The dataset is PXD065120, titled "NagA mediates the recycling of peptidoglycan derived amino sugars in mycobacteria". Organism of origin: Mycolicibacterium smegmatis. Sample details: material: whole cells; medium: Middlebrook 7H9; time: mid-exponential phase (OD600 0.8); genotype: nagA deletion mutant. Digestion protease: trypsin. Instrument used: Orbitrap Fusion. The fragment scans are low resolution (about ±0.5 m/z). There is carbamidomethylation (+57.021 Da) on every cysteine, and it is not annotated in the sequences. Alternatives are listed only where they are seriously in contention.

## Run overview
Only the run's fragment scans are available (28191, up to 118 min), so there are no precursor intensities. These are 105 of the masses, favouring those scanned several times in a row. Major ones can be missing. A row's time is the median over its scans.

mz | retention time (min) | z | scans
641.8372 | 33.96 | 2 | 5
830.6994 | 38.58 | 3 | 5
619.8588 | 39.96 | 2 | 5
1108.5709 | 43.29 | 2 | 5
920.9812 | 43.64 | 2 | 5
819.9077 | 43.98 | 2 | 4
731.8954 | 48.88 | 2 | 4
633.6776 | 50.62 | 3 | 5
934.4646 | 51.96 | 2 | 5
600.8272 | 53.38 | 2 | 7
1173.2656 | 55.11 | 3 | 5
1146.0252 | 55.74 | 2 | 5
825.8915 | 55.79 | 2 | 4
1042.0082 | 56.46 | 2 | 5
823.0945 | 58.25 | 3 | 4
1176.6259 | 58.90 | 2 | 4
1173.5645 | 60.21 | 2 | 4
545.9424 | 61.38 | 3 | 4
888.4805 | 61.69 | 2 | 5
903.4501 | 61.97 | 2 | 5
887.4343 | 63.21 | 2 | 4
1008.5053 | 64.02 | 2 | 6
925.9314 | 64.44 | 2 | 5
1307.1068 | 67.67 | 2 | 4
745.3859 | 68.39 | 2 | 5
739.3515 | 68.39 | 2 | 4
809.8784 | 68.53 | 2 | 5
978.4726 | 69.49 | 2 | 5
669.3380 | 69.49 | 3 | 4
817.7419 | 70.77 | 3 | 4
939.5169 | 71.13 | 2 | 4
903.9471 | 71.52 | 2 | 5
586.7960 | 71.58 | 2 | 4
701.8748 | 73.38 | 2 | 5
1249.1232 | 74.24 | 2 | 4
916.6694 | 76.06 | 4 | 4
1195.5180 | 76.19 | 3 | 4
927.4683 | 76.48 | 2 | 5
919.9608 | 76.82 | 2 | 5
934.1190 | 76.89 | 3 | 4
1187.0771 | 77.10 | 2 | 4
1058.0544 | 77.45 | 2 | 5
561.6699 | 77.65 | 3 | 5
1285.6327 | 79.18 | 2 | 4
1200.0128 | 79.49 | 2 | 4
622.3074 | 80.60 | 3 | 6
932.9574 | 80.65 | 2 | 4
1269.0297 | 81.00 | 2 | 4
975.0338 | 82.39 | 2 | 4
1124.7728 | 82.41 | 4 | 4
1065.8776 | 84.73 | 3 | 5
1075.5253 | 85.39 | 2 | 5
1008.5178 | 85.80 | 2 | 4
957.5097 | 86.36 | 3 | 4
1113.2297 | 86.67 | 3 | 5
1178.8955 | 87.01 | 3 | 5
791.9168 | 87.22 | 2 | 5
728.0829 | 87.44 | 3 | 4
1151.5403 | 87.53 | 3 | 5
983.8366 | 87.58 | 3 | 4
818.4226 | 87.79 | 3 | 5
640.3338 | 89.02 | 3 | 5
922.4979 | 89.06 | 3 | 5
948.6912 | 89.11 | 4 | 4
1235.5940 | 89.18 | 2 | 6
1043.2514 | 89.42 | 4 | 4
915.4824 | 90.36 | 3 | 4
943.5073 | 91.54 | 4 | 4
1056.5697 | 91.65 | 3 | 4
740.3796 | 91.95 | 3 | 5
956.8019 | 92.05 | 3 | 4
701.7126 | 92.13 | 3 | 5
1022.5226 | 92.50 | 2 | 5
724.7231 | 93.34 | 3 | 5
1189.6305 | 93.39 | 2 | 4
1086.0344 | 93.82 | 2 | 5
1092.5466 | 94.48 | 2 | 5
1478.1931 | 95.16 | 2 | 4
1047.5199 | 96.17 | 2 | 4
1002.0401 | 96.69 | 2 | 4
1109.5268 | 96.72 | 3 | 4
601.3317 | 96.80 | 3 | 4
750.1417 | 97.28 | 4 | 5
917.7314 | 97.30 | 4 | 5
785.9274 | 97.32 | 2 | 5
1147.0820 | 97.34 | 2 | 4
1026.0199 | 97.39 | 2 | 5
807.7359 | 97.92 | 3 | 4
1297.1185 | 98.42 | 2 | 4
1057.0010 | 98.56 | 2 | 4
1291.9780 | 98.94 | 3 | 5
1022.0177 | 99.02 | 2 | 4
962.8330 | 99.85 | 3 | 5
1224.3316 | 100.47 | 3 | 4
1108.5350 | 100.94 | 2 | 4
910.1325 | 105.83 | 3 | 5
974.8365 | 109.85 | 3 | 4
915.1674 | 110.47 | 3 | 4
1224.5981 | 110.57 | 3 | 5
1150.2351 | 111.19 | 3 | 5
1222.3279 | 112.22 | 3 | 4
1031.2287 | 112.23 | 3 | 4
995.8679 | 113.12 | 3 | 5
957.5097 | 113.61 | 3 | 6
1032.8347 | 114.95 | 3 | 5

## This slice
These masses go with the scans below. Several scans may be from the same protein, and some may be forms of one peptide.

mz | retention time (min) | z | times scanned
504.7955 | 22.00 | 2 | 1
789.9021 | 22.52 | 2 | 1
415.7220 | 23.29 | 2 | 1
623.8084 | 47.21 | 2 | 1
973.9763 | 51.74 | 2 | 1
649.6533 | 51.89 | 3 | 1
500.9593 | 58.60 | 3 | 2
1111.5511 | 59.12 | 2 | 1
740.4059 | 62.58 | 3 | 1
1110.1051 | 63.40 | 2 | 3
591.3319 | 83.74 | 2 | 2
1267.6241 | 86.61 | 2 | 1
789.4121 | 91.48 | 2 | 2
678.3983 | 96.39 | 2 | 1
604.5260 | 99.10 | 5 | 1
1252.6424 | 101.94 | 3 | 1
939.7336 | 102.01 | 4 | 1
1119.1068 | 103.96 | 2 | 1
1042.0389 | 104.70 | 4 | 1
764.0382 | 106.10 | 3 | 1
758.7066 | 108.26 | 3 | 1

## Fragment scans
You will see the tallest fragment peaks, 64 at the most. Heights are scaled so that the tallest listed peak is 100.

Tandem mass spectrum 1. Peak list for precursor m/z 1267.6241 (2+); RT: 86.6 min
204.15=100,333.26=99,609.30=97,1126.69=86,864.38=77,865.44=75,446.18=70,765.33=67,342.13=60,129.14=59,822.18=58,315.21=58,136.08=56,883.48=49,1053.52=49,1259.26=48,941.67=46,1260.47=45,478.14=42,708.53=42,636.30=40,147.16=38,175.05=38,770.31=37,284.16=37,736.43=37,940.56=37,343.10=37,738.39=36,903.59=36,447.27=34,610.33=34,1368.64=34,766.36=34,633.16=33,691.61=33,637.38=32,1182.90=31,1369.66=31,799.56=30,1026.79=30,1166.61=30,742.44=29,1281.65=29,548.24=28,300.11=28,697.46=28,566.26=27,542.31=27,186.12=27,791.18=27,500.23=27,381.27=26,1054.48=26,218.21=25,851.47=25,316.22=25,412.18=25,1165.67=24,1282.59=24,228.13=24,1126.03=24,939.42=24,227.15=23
Fragment matches:
m/z 147.16: y1
m/z 204.15: y2
m/z 333.26: y3
m/z 446.18: y4
m/z 609.30: y5
m/z 738.39: y6
m/z 851.47: y7
m/z 1281.65: y13
m/z 1368.64: y14
m/z 1126.03: y22++
m/z 284.16: b3
m/z 381.27: b4
m/z 1053.52: b10
m/z 1166.61: b11
m/z 129.14: y1-H2O
m/z 186.12: y2-H2O
m/z 697.46: b14-H2O++
m/z 136.08: Y immonium
m/z 610.33: y5 isotope
m/z 1054.48: b10 isotope
m/z 1282.59: y13 isotope
m/z 1369.66: y14 isotope
Putative IDs:
- LGLPEDGFSHISTGGGASLEYLEGK (99%)
Protein: Phosphoglycerate kinase (pgk, A0QWW3)

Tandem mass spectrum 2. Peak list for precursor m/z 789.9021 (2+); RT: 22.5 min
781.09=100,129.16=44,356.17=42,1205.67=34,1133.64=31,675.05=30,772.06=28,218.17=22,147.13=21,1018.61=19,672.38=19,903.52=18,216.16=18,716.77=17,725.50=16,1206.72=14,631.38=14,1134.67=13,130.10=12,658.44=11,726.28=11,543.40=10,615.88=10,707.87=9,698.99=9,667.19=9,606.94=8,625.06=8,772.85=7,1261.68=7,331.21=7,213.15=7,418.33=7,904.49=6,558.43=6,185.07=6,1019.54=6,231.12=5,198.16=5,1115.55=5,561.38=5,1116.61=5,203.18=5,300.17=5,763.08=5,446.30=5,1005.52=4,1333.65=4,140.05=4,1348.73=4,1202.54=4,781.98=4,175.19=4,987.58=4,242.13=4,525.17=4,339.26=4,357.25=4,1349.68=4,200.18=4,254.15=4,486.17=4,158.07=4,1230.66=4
Fragment matches:
m/z 147.13: y1
m/z 218.17: y2
m/z 331.21: y3
m/z 418.33: y4
m/z 903.52: y8
m/z 1018.61: y9
m/z 1133.64: y10
m/z 1261.68: y11
m/z 631.38: y11++
m/z 1348.73: y12
m/z 675.05: y12++
m/z 725.50: y13++
m/z 231.12: b2
m/z 446.30: b4
m/z 561.38: b5
m/z 129.16: y1-H2O
m/z 200.18: y2-H2O
m/z 1115.55: y10-H2O
m/z 213.15: b2-H2O
m/z 300.17: b3-H2O
m/z 543.40: b5-H2O
m/z 1230.66: b11-H2O
m/z 615.88: b11-H2O++
m/z 672.38: b12-H2O++
m/z 707.87: b13-H2O++
m/z 203.18: a2
m/z 1333.65: a12
m/z 781.09: precursor-H2O++
m/z 904.49: y8 isotope
m/z 1019.54: y9 isotope
m/z 1134.67: y10 isotope
m/z 1349.68: y12 isotope
Putative IDs:
- ETSKDDSERLSLAK (99%)
Protein: Phosphoglycerate kinase (pgk, A0QWW3)

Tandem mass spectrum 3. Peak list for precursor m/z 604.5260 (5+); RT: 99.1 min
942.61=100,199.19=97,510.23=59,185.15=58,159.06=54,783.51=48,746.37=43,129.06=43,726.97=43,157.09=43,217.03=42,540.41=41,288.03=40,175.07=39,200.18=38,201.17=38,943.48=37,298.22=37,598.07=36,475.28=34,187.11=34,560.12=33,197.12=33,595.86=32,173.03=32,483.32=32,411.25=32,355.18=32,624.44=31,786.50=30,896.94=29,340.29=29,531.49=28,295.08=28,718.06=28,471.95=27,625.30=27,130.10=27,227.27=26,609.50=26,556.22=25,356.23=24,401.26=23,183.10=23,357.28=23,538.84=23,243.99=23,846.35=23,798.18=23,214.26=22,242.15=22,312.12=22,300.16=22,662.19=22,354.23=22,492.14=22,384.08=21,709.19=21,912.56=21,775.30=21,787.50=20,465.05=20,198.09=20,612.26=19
Fragment matches:
m/z 175.07: y1
m/z 312.12: y2
m/z 411.25: y3
m/z 510.23: y4
m/z 746.37: y6
m/z 942.61: y8
m/z 471.95: y8++
m/z 540.41: y9++
m/z 896.94: y15++
m/z 159.06: b2
m/z 157.09: y1-H2O
m/z 295.08: y2-NH3
m/z 384.08: b5-H2O
m/z 598.07: y15+++ or y10++
m/z 943.48: y8 isotope
Putative IDs:
- GTGGEIQLTDAIALLIEEDHPVHVVVHR (99%)
Protein: UTP--glucose-1-phosphate uridylyltransferase (galU, I7G7R7)

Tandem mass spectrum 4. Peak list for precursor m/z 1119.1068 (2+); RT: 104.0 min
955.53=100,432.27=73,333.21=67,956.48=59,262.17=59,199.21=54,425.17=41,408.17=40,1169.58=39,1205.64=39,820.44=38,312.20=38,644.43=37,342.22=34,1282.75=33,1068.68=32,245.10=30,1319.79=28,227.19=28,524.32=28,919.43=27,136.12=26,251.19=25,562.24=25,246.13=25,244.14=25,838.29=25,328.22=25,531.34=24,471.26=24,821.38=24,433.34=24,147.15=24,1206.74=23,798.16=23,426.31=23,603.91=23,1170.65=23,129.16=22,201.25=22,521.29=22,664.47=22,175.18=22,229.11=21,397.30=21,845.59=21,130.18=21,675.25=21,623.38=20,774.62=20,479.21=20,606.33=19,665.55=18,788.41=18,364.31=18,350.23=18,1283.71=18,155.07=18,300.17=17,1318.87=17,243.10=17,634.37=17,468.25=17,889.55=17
Fragment matches:
m/z 147.15: y1
m/z 262.17: y2
m/z 333.21: y3
m/z 432.27: y4
m/z 531.34: y5
m/z 644.43: y6
m/z 955.53: y9
m/z 1068.68: y10
m/z 1205.64: y11
m/z 1318.87: y12
m/z 227.19: b2
m/z 342.22: b3
m/z 471.26: b4
m/z 634.37: b5
m/z 820.44: b7
m/z 919.43: b8
m/z 1169.58: b10
m/z 1282.75: b11
m/z 129.16: y1-H2O
m/z 244.14: y2-H2O
m/z 245.10: y2-NH3
m/z 199.21: a2
m/z 606.33: a5
m/z 136.12: Y immonium
m/z 433.34: y4 isotope
m/z 821.38: b7 isotope
m/z 956.48: y9 isotope
m/z 1170.65: b10 isotope
m/z 1206.74: y11 isotope
m/z 1283.71: b11 isotope
Putative IDs:
- LLDEYADVIHLPVDIVVADK (99%)
Protein: Phosphoglycerate kinase (pgk, A0QWW3)

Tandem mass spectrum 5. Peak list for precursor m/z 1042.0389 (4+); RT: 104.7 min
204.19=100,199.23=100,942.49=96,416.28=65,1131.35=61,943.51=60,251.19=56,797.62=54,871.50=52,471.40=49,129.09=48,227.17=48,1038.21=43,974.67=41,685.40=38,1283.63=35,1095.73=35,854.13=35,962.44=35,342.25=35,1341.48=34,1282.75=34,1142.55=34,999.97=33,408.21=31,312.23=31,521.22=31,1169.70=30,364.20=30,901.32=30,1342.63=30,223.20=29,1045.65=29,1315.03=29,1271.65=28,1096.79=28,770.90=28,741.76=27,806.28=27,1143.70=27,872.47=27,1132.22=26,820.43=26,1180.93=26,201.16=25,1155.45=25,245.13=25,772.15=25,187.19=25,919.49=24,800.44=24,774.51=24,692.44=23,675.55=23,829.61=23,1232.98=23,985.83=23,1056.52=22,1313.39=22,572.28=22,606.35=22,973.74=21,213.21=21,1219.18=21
Relative to scan 4, the neutral mass is about 1927.93 Da heavier. Recurring here: scan 4's b2, b3, b4, b7, b8, b10 and b11.
Fragment matches:
m/z 204.19: y2
m/z 416.28: y4
m/z 685.40: y6
m/z 800.44: y7
m/z 871.50: y8
m/z 942.49: y9
m/z 1142.55: y11
m/z 1271.65: y12
m/z 829.61: y16++
m/z 1038.21: y20++
m/z 692.44: y20+++
m/z 1095.73: y21++
m/z 1131.35: y22++
m/z 1180.93: y23++
m/z 227.17: b2
m/z 342.25: b3
m/z 471.40: b4
m/z 820.43: b7
m/z 919.49: b8
m/z 1169.70: b10
m/z 1282.75: b11
m/z 797.62: b14++
m/z 854.13: b15++
m/z 1219.18: b22++
m/z 129.09: y1-H2O
m/z 187.19: y2-NH3
m/z 199.23: a2
m/z 606.35: a5
m/z 872.47: y8 isotope
m/z 943.51: y9 isotope
m/z 1143.70: y11 isotope
Putative IDs:
- LLDEYADVIHLPVDIVVADKFAADAEAETVAADRIPDGK (99%)
Protein: Phosphoglycerate kinase (pgk, A0QWW3)

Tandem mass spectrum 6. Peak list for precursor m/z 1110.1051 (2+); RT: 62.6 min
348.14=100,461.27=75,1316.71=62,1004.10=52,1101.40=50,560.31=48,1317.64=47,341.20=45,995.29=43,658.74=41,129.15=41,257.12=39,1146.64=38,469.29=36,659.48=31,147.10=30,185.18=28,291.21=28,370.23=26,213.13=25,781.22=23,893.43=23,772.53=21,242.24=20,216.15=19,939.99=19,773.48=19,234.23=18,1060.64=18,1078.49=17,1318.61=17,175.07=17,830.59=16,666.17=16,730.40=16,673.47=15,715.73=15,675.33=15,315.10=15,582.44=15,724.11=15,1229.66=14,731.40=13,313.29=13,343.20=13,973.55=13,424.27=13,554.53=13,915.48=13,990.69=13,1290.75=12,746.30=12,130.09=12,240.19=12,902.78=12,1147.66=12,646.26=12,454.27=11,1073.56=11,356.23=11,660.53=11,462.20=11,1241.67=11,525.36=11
Fragment matches:
m/z 147.10: y1
m/z 234.23: y2
m/z 291.21: y3
m/z 348.14: y4
m/z 461.27: y5
m/z 560.31: y6
m/z 659.48: y7
m/z 730.40: y8
m/z 893.43: y9
m/z 990.69: y10
m/z 1146.64: y11
m/z 939.99: y18++
m/z 1004.10: y19++
m/z 1060.64: y20++
m/z 213.13: b2
m/z 341.20: b3
m/z 469.29: b4
m/z 582.44: b5
m/z 1073.56: b10
m/z 1229.66: b11
m/z 830.59: b15++
m/z 129.15: y1-H2O
m/z 216.15: y2-H2O
m/z 973.55: y10-NH3
m/z 185.18: a2
m/z 313.29: a3
m/z 1101.40: precursor-H2O++
m/z 462.20: y5 isotope
m/z 660.53: y7 isotope
m/z 1147.66: y11 isotope
Putative IDs:
- VLQQLTSSTDRPYAVVLGGSK (99%)
Protein: Phosphoglycerate kinase (pgk, A0QWW3)

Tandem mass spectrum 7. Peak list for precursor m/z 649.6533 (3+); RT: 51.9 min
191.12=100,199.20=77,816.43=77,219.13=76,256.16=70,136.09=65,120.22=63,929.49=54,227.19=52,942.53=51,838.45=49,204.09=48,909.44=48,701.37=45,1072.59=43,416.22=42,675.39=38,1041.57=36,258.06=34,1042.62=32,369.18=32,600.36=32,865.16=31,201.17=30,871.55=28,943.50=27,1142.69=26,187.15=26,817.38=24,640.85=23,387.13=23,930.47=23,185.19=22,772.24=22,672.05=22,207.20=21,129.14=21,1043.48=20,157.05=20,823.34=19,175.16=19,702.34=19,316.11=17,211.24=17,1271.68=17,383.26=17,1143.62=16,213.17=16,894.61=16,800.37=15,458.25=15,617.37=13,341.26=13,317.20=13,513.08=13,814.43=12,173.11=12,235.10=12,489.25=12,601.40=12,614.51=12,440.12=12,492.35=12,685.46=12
Relative to scan 5, the neutral mass is about 2218.19 Da lighter. Shared peaks include scan 5's y2, y4, y6, y7, y8, y9, y11 and y12.
Fragment matches:
m/z 204.09: y2
m/z 416.22: y4
m/z 685.46: y6
m/z 800.37: y7
m/z 871.55: y8
m/z 942.53: y9
m/z 1041.57: y10
m/z 1142.69: y11
m/z 1271.68: y12
m/z 672.05: y13++
m/z 772.24: y15++
m/z 865.16: y17++
m/z 219.13: b2
m/z 129.14: y1-H2O
m/z 187.15: y2-NH3
m/z 201.17: b2-H2O
m/z 387.13: b4-H2O
m/z 458.25: b5-H2O
m/z 191.12: a2
m/z 120.22: F immonium
m/z 943.50: y9 isotope
m/z 1143.62: y11 isotope
Putative IDs:
- FAADAEAETVAADRIPDGK (99%)
Protein: Phosphoglycerate kinase (pgk, A0QWW3)

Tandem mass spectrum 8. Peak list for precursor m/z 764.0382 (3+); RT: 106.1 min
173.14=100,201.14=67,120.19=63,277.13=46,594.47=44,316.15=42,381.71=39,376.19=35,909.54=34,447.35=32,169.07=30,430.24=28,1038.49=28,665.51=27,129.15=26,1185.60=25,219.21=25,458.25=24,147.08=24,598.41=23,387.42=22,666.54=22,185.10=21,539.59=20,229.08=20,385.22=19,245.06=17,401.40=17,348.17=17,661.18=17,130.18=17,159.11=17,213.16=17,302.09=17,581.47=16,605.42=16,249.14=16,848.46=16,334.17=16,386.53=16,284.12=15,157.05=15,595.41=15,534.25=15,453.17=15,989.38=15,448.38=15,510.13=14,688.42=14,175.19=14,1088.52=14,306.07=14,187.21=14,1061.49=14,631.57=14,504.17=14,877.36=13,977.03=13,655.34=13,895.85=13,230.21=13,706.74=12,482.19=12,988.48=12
Fragment matches:
m/z 147.08: y1
m/z 376.19: y4
m/z 447.35: y5
m/z 594.47: y6
m/z 665.51: y7
m/z 381.71: y8++
m/z 909.54: y9
m/z 1038.49: y10
m/z 1185.60: y11
m/z 201.14: b2
m/z 348.17: b3
m/z 534.25: b4
m/z 129.15: y1-H2O
m/z 430.24: y5-NH3
m/z 688.42: b6-NH3
m/z 988.48: b9-H2O
m/z 989.38: b9-NH3
m/z 173.14: a2
m/z 120.19: F immonium
m/z 159.11: W immonium
m/z 595.41: y6 isotope
Putative IDs:
- TVFWNGPM[+15.9949]GVFEFPAFAAGTK (99%)
Protein: Phosphoglycerate kinase (pgk, A0QWW3)

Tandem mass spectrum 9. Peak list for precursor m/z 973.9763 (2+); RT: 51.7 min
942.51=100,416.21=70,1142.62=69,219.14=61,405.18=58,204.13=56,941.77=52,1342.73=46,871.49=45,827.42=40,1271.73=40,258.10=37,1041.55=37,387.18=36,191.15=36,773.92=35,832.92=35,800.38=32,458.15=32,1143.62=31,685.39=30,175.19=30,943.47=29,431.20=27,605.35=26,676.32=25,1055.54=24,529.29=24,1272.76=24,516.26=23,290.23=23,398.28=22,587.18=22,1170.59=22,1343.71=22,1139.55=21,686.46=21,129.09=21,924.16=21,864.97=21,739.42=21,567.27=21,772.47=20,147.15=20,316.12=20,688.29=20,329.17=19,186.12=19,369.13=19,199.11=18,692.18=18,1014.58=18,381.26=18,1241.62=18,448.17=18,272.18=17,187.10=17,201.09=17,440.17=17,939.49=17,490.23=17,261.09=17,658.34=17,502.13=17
The same neutral mass as scan 7, at another charge and at about the same time. The peaks in common include that scan's y6, y7, y8, y9, y10, y11, y12 and y17++.
Fragment matches:
m/z 147.15: y1
m/z 204.13: y2
m/z 416.21: y4
m/z 529.29: y5
m/z 685.39: y6
m/z 800.38: y7
m/z 871.49: y8
m/z 942.51: y9
m/z 1041.55: y10
m/z 1142.62: y11
m/z 1271.73: y12
m/z 1342.73: y13
m/z 864.97: y17++
m/z 219.14: b2
m/z 290.23: b3
m/z 405.18: b4
m/z 605.35: b6
m/z 676.32: b7
m/z 129.09: y1-H2O
m/z 186.12: y2-H2O
m/z 398.28: y4-H2O
m/z 201.09: b2-H2O
m/z 272.18: b3-H2O
m/z 387.18: b4-H2O
m/z 458.15: b5-H2O
m/z 587.18: b6-H2O
m/z 658.34: b7-H2O
m/z 191.15: a2
m/z 448.17: a5
m/z 943.47: y9 isotope
m/z 1143.62: y11 isotope
m/z 1272.76: y12 isotope
m/z 1343.71: y13 isotope
Putative IDs:
- FAADAEAETVAADRIPDGK (99%)
Protein: Phosphoglycerate kinase (pgk, A0QWW3)

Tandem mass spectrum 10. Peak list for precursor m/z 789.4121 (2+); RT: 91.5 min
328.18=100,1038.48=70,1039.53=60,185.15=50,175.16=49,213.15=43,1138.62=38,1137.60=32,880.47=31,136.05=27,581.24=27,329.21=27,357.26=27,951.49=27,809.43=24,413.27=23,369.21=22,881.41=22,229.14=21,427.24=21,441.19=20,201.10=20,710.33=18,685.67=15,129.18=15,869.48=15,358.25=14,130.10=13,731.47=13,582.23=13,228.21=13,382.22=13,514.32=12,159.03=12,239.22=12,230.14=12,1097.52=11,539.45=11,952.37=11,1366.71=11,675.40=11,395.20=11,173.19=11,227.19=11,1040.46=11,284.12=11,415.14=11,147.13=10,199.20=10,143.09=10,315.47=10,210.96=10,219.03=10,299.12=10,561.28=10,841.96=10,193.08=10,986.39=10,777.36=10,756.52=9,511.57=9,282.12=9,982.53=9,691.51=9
Fragment matches:
m/z 175.16: y1
m/z 581.24: y5
m/z 710.33: y6
m/z 809.43: y7
m/z 880.47: y8
m/z 951.49: y9
m/z 1038.48: y10
m/z 1137.60: y11
m/z 213.15: b2
m/z 328.18: b3
m/z 185.15: a2
m/z 413.27: a4
m/z 441.19: b4 or y8++
m/z 136.05: Y immonium
m/z 582.23: y5 isotope
m/z 881.41: y8 isotope
m/z 952.37: y9 isotope
Putative IDs:
- VLDIVSAAVEYGADR (99%)
Protein: 3-hydroxy-3-methylglutaryl-CoA lyase (MSMEG_2072, A0QU45)

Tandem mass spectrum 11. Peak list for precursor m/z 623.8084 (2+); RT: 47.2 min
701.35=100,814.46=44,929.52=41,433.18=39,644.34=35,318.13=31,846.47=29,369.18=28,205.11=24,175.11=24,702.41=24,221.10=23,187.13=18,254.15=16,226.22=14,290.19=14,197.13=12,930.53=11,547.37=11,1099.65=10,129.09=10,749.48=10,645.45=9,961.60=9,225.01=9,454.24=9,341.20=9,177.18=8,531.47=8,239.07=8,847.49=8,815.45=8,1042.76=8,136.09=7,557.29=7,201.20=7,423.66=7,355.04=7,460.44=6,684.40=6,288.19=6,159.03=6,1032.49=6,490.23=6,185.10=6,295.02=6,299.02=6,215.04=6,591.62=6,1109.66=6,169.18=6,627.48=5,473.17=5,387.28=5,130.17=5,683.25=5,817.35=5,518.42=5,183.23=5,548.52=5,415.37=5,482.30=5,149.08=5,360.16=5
Fragment matches:
m/z 175.11: y1
m/z 490.23: y4
m/z 547.37: y5
m/z 644.34: y6
m/z 701.35: y7
m/z 814.46: y8
m/z 929.52: y9
m/z 1099.65: y11
m/z 205.11: b2
m/z 318.13: b3
m/z 433.18: b4
m/z 473.17: y4-NH3
m/z 684.40: y7-NH3
m/z 187.13: b2-H2O
m/z 177.18: a2
m/z 290.19: a3
m/z 518.42: a5
m/z 548.52: y5 isotope
m/z 645.45: y6 isotope
m/z 702.41: y7 isotope
m/z 815.45: y8 isotope
m/z 930.53: y9 isotope
Putative IDs:
- M[+15.9949]GLDIGPGSVER (99%)
Protein: Phosphoglycerate kinase (pgk, A0QWW3)

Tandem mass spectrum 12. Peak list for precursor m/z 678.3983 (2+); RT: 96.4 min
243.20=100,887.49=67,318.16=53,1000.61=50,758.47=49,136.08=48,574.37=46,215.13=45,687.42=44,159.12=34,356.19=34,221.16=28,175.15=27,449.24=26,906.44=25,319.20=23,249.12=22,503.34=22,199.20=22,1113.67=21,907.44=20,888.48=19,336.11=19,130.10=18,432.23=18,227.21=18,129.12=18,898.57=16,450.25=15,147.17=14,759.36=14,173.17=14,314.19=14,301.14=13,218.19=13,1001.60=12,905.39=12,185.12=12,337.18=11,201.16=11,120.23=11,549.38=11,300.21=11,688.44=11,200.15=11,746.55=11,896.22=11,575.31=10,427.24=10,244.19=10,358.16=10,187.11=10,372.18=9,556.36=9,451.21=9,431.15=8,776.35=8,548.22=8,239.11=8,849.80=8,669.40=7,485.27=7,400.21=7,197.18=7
Fragment matches:
m/z 175.15: y1
m/z 432.23: y4
m/z 503.34: y5
m/z 574.37: y6
m/z 687.42: y7
m/z 758.47: y8
m/z 887.49: y9
m/z 1000.61: y10
m/z 1113.67: y11
m/z 243.20: b2
m/z 356.19: b3
m/z 314.19: y3-NH3
m/z 485.27: y5-H2O
m/z 556.36: y6-H2O
m/z 548.22: y11-H2O++
m/z 215.13: a2
m/z 575.31: y6 isotope
m/z 688.44: y7 isotope
m/z 759.36: y8 isotope
m/z 888.48: y9 isotope
m/z 1001.60: y10 isotope
Putative IDs:
- LEILEAIAATGVR (99%)
Protein: 3-hydroxy-3-methylglutaryl-CoA lyase (MSMEG_2072, A0QU45)

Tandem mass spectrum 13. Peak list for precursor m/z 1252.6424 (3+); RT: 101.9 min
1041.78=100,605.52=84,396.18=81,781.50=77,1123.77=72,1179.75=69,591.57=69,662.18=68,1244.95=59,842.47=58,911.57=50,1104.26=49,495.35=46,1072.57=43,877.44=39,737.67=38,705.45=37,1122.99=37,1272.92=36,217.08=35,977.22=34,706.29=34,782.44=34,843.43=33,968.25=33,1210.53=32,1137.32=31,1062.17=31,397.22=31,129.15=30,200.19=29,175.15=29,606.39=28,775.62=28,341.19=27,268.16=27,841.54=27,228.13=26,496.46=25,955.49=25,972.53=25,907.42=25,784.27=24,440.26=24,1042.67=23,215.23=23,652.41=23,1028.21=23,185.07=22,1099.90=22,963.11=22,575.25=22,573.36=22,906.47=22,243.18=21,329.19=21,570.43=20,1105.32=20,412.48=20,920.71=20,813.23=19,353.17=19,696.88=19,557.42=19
Fragment matches:
m/z 575.25: y5
m/z 842.47: y8
m/z 955.49: y9
m/z 1123.77: y22++
m/z 440.26: b4
m/z 781.50: b7
m/z 1072.57: b10
m/z 605.52: b11++
m/z 662.18: b12++
m/z 705.45: b13++
m/z 813.23: b16++
m/z 841.54: b17++
m/z 877.44: b18++
m/z 920.71: b19++
m/z 977.22: b20++
m/z 1041.78: b21++
m/z 1122.99: b22++
m/z 1179.75: b23++
m/z 1272.92: b25++
m/z 972.53: b28+++
m/z 1104.26: b32+++
m/z 1137.32: b33+++
m/z 557.42: y5-H2O
m/z 129.15: a1
m/z 782.44: b7 isotope
m/z 843.43: y8 isotope
Putative IDs:
- RLGLPEDGFSHISTGGGASLEYLEGKELPGIQVLES (99%)
Protein: Phosphoglycerate kinase (pgk, A0QWW3)

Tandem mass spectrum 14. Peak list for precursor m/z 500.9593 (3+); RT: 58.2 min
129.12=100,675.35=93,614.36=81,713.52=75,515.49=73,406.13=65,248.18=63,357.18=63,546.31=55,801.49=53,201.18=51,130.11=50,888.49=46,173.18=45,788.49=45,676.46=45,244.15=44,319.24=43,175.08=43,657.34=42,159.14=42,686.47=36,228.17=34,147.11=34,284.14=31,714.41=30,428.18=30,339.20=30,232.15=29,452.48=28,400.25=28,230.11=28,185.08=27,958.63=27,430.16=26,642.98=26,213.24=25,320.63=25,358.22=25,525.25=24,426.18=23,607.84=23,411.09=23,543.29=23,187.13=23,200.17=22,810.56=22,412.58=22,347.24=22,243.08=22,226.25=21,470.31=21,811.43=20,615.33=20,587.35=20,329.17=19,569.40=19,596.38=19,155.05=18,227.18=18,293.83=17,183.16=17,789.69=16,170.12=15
Fragment matches:
m/z 147.11: y1
m/z 248.18: y2
m/z 319.24: y3
m/z 546.31: y5
m/z 675.35: y6
m/z 788.49: y7
m/z 958.63: y9
m/z 187.13: b2
m/z 430.16: b4
m/z 543.29: b5
m/z 614.36: b6
m/z 713.52: b7
m/z 357.18: b7++
m/z 129.12: y1-H2O
m/z 230.11: y2-H2O
m/z 284.14: b3-H2O
m/z 525.25: b5-H2O
m/z 596.38: b6-H2O
m/z 159.14: a2
m/z 615.33: b6 isotope
m/z 676.46: y6 isotope
m/z 714.41: b7 isotope
Putative IDs:
- VSDKLAVIENLATK (99%)
Protein: Phosphoglycerate kinase (pgk, A0QWW3)

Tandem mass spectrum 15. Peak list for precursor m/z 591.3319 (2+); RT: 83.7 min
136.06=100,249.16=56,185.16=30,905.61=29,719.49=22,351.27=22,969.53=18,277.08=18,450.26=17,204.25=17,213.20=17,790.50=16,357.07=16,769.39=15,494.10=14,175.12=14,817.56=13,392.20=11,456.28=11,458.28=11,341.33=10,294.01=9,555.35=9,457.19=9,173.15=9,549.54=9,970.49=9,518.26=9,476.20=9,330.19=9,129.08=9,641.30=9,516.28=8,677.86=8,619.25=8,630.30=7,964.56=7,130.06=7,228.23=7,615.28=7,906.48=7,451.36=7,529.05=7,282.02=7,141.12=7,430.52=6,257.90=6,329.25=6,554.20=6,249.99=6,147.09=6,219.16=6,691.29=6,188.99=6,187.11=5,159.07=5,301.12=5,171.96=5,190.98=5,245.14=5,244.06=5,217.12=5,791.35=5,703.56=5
Fragment matches:
m/z 147.09: y1
m/z 204.25: y2
m/z 351.27: y3
m/z 450.26: y4
m/z 719.49: y7
m/z 790.50: y8
m/z 905.61: y9
m/z 277.08: b2
m/z 392.20: b3
m/z 129.08: y1-H2O
m/z 187.11: y2-NH3
m/z 615.28: b6-H2O
m/z 249.16: a2
m/z 451.36: y4 isotope
m/z 791.35: y8 isotope
m/z 906.48: y9 isotope
Putative IDs:
- YLDAGLVVFGK (99%)
Protein: amidase (MSMEG_3505, A0QY21)

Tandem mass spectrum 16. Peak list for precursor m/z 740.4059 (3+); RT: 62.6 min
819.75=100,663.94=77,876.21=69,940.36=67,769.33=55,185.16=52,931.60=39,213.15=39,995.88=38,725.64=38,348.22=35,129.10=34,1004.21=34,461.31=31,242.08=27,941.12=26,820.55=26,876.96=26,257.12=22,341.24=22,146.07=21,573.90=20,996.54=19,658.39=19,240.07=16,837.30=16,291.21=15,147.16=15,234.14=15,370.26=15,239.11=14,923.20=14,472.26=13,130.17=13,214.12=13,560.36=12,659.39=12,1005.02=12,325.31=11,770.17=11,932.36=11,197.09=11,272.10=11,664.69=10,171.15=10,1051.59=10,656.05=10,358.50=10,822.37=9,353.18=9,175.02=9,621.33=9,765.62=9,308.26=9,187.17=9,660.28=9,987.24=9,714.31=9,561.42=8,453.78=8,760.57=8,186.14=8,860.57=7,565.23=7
The same neutral mass as scan 6, in a different charge state and at about the same time. Recurring here: scan 6's b3, y2, y3, y4, y5, y6, y18++ and y19++.
Fragment matches:
m/z 234.14: y2
m/z 291.21: y3
m/z 146.07: y3++
m/z 348.22: y4
m/z 461.31: y5
m/z 560.36: y6
m/z 573.90: y11++
m/z 725.64: y14++
m/z 769.33: y15++
m/z 819.75: y16++
m/z 876.21: y17++
m/z 940.36: y18++
m/z 1004.21: y19++
m/z 213.15: b2
m/z 341.24: b3
m/z 663.94: b12++
m/z 129.10: y1-H2O
m/z 185.16: a2
Putative IDs:
- VLQQLTSSTDRPYAVVLGGSK (99%)
Protein: Phosphoglycerate kinase (pgk, A0QWW3)

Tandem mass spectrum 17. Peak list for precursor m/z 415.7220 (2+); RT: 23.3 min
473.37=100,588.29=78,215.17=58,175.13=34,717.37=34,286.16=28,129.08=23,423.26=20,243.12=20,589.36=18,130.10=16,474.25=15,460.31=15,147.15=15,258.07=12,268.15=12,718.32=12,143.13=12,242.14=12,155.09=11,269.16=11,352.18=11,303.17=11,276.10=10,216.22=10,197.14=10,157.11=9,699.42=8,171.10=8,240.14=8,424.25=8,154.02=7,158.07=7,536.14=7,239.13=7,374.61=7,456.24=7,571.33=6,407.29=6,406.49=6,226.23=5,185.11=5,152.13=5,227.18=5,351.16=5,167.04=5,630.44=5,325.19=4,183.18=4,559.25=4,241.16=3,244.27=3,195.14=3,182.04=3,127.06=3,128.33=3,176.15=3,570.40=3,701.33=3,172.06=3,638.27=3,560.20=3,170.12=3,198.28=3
Fragment matches:
m/z 175.13: y1
m/z 303.17: y2
m/z 473.37: y4
m/z 588.29: y5
m/z 717.37: y6
m/z 243.12: b2
m/z 157.11: y1-H2O
m/z 286.16: y2-NH3
m/z 456.24: y4-NH3
m/z 570.40: y5-H2O
m/z 571.33: y5-NH3
m/z 638.27: b6-H2O
m/z 215.17: a2
m/z 474.25: y4 isotope
m/z 589.36: y5 isotope
m/z 718.32: y6 isotope
Putative IDs:
- LEDGIQR (98%)
Protein: Enolase (eno, A0R3B8)

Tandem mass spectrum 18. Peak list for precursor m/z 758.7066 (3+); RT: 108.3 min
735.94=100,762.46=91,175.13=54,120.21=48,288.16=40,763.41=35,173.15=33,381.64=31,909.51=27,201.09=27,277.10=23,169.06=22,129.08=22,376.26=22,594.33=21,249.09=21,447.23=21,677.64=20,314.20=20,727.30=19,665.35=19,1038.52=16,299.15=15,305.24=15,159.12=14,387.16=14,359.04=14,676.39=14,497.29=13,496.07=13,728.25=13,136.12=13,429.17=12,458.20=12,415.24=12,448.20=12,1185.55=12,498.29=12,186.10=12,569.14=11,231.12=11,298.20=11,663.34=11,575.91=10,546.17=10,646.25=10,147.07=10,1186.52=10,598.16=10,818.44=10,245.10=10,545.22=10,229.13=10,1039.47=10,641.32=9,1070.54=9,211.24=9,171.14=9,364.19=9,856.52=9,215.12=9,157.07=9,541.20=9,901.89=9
Relative to scan 8, the neutral mass is about 15.99 Da lighter. Shared peaks include that scan's y4, y5, y6, y7, y8++, y9, y10 and y11.
Fragment matches:
m/z 147.07: y1
m/z 305.24: y3
m/z 376.26: y4
m/z 447.23: y5
m/z 594.33: y6
m/z 665.35: y7
m/z 762.46: y8
m/z 381.64: y8++
m/z 909.51: y9
m/z 1038.52: y10
m/z 1185.55: y11
m/z 201.09: b2
m/z 545.22: b10++
m/z 129.08: y1-H2O
m/z 231.12: y2-NH3
m/z 288.16: y3-NH3
m/z 173.15: a2
m/z 120.21: F immonium
m/z 159.12: W immonium
m/z 763.41: y8 isotope
m/z 1039.47: y10 isotope
m/z 1186.52: y11 isotope
Putative IDs:
- TVFWNGPMGVFEFPAFAAGTK (98%)
Protein: Phosphoglycerate kinase (pgk, A0QWW3)

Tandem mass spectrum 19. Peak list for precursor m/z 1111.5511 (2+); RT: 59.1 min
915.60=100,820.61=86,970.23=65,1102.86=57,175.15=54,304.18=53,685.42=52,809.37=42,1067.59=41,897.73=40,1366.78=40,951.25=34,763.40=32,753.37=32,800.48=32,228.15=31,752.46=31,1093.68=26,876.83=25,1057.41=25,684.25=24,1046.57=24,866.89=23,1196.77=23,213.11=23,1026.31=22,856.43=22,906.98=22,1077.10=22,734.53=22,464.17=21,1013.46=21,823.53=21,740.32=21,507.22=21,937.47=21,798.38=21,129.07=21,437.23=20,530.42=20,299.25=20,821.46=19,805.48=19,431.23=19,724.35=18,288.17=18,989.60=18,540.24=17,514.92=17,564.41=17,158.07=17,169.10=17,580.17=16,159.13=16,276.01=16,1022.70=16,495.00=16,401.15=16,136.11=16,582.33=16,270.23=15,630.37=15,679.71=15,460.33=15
Fragment matches:
m/z 460.33: y4
m/z 798.38: y7
m/z 1067.59: y10
m/z 1196.77: y11
m/z 1366.78: y13
m/z 752.46: y14++
m/z 809.37: y16++
m/z 866.89: y17++
m/z 915.60: y18++
m/z 951.25: y19++
m/z 856.43: b9
m/z 304.18: b3-H2O
m/z 158.07: y1-NH3 or b2-NH3
m/z 175.15: y1 or b2
m/z 1102.86: precursor-H2O++
Putative IDs:
- SSFAPDGGHGLEGLVNSHALTR (99%)
Protein: amidase (MSMEG_3505, A0QY21)

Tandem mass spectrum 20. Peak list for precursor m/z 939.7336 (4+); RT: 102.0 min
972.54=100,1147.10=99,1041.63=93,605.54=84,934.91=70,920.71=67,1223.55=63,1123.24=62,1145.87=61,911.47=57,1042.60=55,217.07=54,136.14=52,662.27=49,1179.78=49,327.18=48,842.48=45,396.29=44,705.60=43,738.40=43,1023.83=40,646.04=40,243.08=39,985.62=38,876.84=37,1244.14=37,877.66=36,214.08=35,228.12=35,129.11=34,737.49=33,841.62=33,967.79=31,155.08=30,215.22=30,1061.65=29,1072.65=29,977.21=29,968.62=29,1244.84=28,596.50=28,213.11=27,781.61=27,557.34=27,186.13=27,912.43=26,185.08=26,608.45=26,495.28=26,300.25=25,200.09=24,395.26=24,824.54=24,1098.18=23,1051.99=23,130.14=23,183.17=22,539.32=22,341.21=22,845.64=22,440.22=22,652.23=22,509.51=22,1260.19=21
The same neutral mass as scan 13, at another charge and at about the same time. Recurring here: scan 13's b17++, b19++, b20++, b21++, b22++, b23++, b28+++ and y8.
Fragment matches:
m/z 842.48: y8
m/z 327.18: b3
m/z 440.22: b4
m/z 781.61: b7
m/z 985.62: b9
m/z 1072.65: b10
m/z 605.54: b11++
m/z 705.60: b13++
m/z 841.62: b17++
m/z 876.84: b18++
m/z 920.71: b19++
m/z 977.21: b20++
m/z 1041.63: b21++
m/z 1123.24: b22++
m/z 1179.78: b23++
m/z 1244.14: b24++
m/z 972.54: b28+++
m/z 1023.83: b30+++
m/z 557.34: y5-H2O
m/z 824.54: y8-H2O
m/z 129.11: a1
m/z 136.14: Y immonium
Putative IDs:
- RLGLPEDGFSHISTGGGASLEYLEGKELPGIQVLES (99%)
Protein: Phosphoglycerate kinase (pgk, A0QWW3)

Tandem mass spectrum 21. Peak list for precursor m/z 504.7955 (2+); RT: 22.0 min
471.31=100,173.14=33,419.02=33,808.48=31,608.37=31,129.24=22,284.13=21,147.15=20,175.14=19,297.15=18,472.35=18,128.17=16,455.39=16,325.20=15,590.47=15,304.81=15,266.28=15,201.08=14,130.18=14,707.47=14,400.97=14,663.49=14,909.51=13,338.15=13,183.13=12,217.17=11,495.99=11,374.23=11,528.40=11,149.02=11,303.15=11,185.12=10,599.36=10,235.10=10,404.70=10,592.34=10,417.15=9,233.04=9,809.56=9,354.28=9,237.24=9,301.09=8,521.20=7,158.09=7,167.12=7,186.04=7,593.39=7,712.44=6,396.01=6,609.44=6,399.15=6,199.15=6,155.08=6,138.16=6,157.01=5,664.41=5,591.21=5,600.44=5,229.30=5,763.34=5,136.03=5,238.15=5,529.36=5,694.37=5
Fragment matches:
m/z 147.15: y1
m/z 374.23: y4
m/z 471.31: y5
m/z 608.37: y6
m/z 304.81: y6++
m/z 707.47: y7
m/z 354.28: y7++
m/z 808.48: y8
m/z 909.51: y9
m/z 455.39: y9++
m/z 201.08: b2
m/z 183.13: b2-H2O
m/z 284.13: b3-H2O
m/z 173.14: a2
m/z 495.99: precursor-H2O++
m/z 472.35: y5 isotope
m/z 609.44: y6 isotope
m/z 809.56: y8 isotope
Putative IDs:
- VTTVHPGGIK (99%)
Protein: Putative oxidoreductase SadH (MSMEI_4926, I7FJ79)

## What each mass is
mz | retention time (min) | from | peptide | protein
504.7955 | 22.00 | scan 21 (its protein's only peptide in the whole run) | VTTVHPGGIK | Putative oxidoreductase SadH (I7FJ79) (rests on one peptide)
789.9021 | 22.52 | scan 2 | ETSKDDSERLSLAK | pgk
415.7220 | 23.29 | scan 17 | LEDGIQR | eno
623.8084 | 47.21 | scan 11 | M[+15.9949]GLDIGPGSVER | pgk
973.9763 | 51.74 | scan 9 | FAADAEAETVAADRIPDGK | pgk
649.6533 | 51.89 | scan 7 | FAADAEAETVAADRIPDGK | pgk
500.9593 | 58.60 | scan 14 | VSDKLAVIENLATK | pgk
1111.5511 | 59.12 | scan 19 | SSFAPDGGHGLEGLVNSHALTR | amidase (A0QY21)
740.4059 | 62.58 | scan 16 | VLQQLTSSTDRPYAVVLGGSK | pgk
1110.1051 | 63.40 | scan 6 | VLQQLTSSTDRPYAVVLGGSK | pgk
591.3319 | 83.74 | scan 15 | YLDAGLVVFGK | amidase (A0QY21)
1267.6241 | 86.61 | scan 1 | LGLPEDGFSHISTGGGASLEYLEGK | pgk
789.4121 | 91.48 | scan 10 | VLDIVSAAVEYGADR | 3-hydroxy-3-methylglutaryl-CoA lyase (A0QU45)
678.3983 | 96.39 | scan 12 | LEILEAIAATGVR | 3-hydroxy-3-methylglutaryl-CoA lyase (A0QU45)
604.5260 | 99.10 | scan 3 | GTGGEIQLTDAIALLIEEDHPVHVVVHR | galU
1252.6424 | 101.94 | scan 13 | RLGLPEDGFSHISTGGGASLEYLEGKELPGIQVLES | pgk
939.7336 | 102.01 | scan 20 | RLGLPEDGFSHISTGGGASLEYLEGKELPGIQVLES | pgk
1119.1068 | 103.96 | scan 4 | LLDEYADVIHLPVDIVVADK | pgk
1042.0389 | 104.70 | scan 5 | LLDEYADVIHLPVDIVVADKFAADAEAETVAADRIPDGK | pgk
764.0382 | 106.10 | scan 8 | TVFWNGPM[+15.9949]GVFEFPAFAAGTK | pgk
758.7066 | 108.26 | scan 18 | TVFWNGPMGVFEFPAFAAGTK | pgk

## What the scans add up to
- Scans 1, 2, 4, 5, 6, 7, 8, 9, 11, 13, 14, 16, 18 and 20: 10 peptides of Phosphoglycerate kinase (pgk, A0QWW3). These scans cover residues 127-140, 192-226, 264-314, 324-344 and 373-408 of its 408 residues.
- Scans 10 and 12: 2 peptides of 3-hydroxy-3-methylglutaryl-CoA lyase (MSMEG_2072, A0QU45). These scans cover residues 30-42 and 158-172 of its 300 residues.
- Scans 15 and 19: 2 peptides of amidase (MSMEG_3505, A0QY21). These scans cover residues 118-128 and 205-226 of its 490 residues.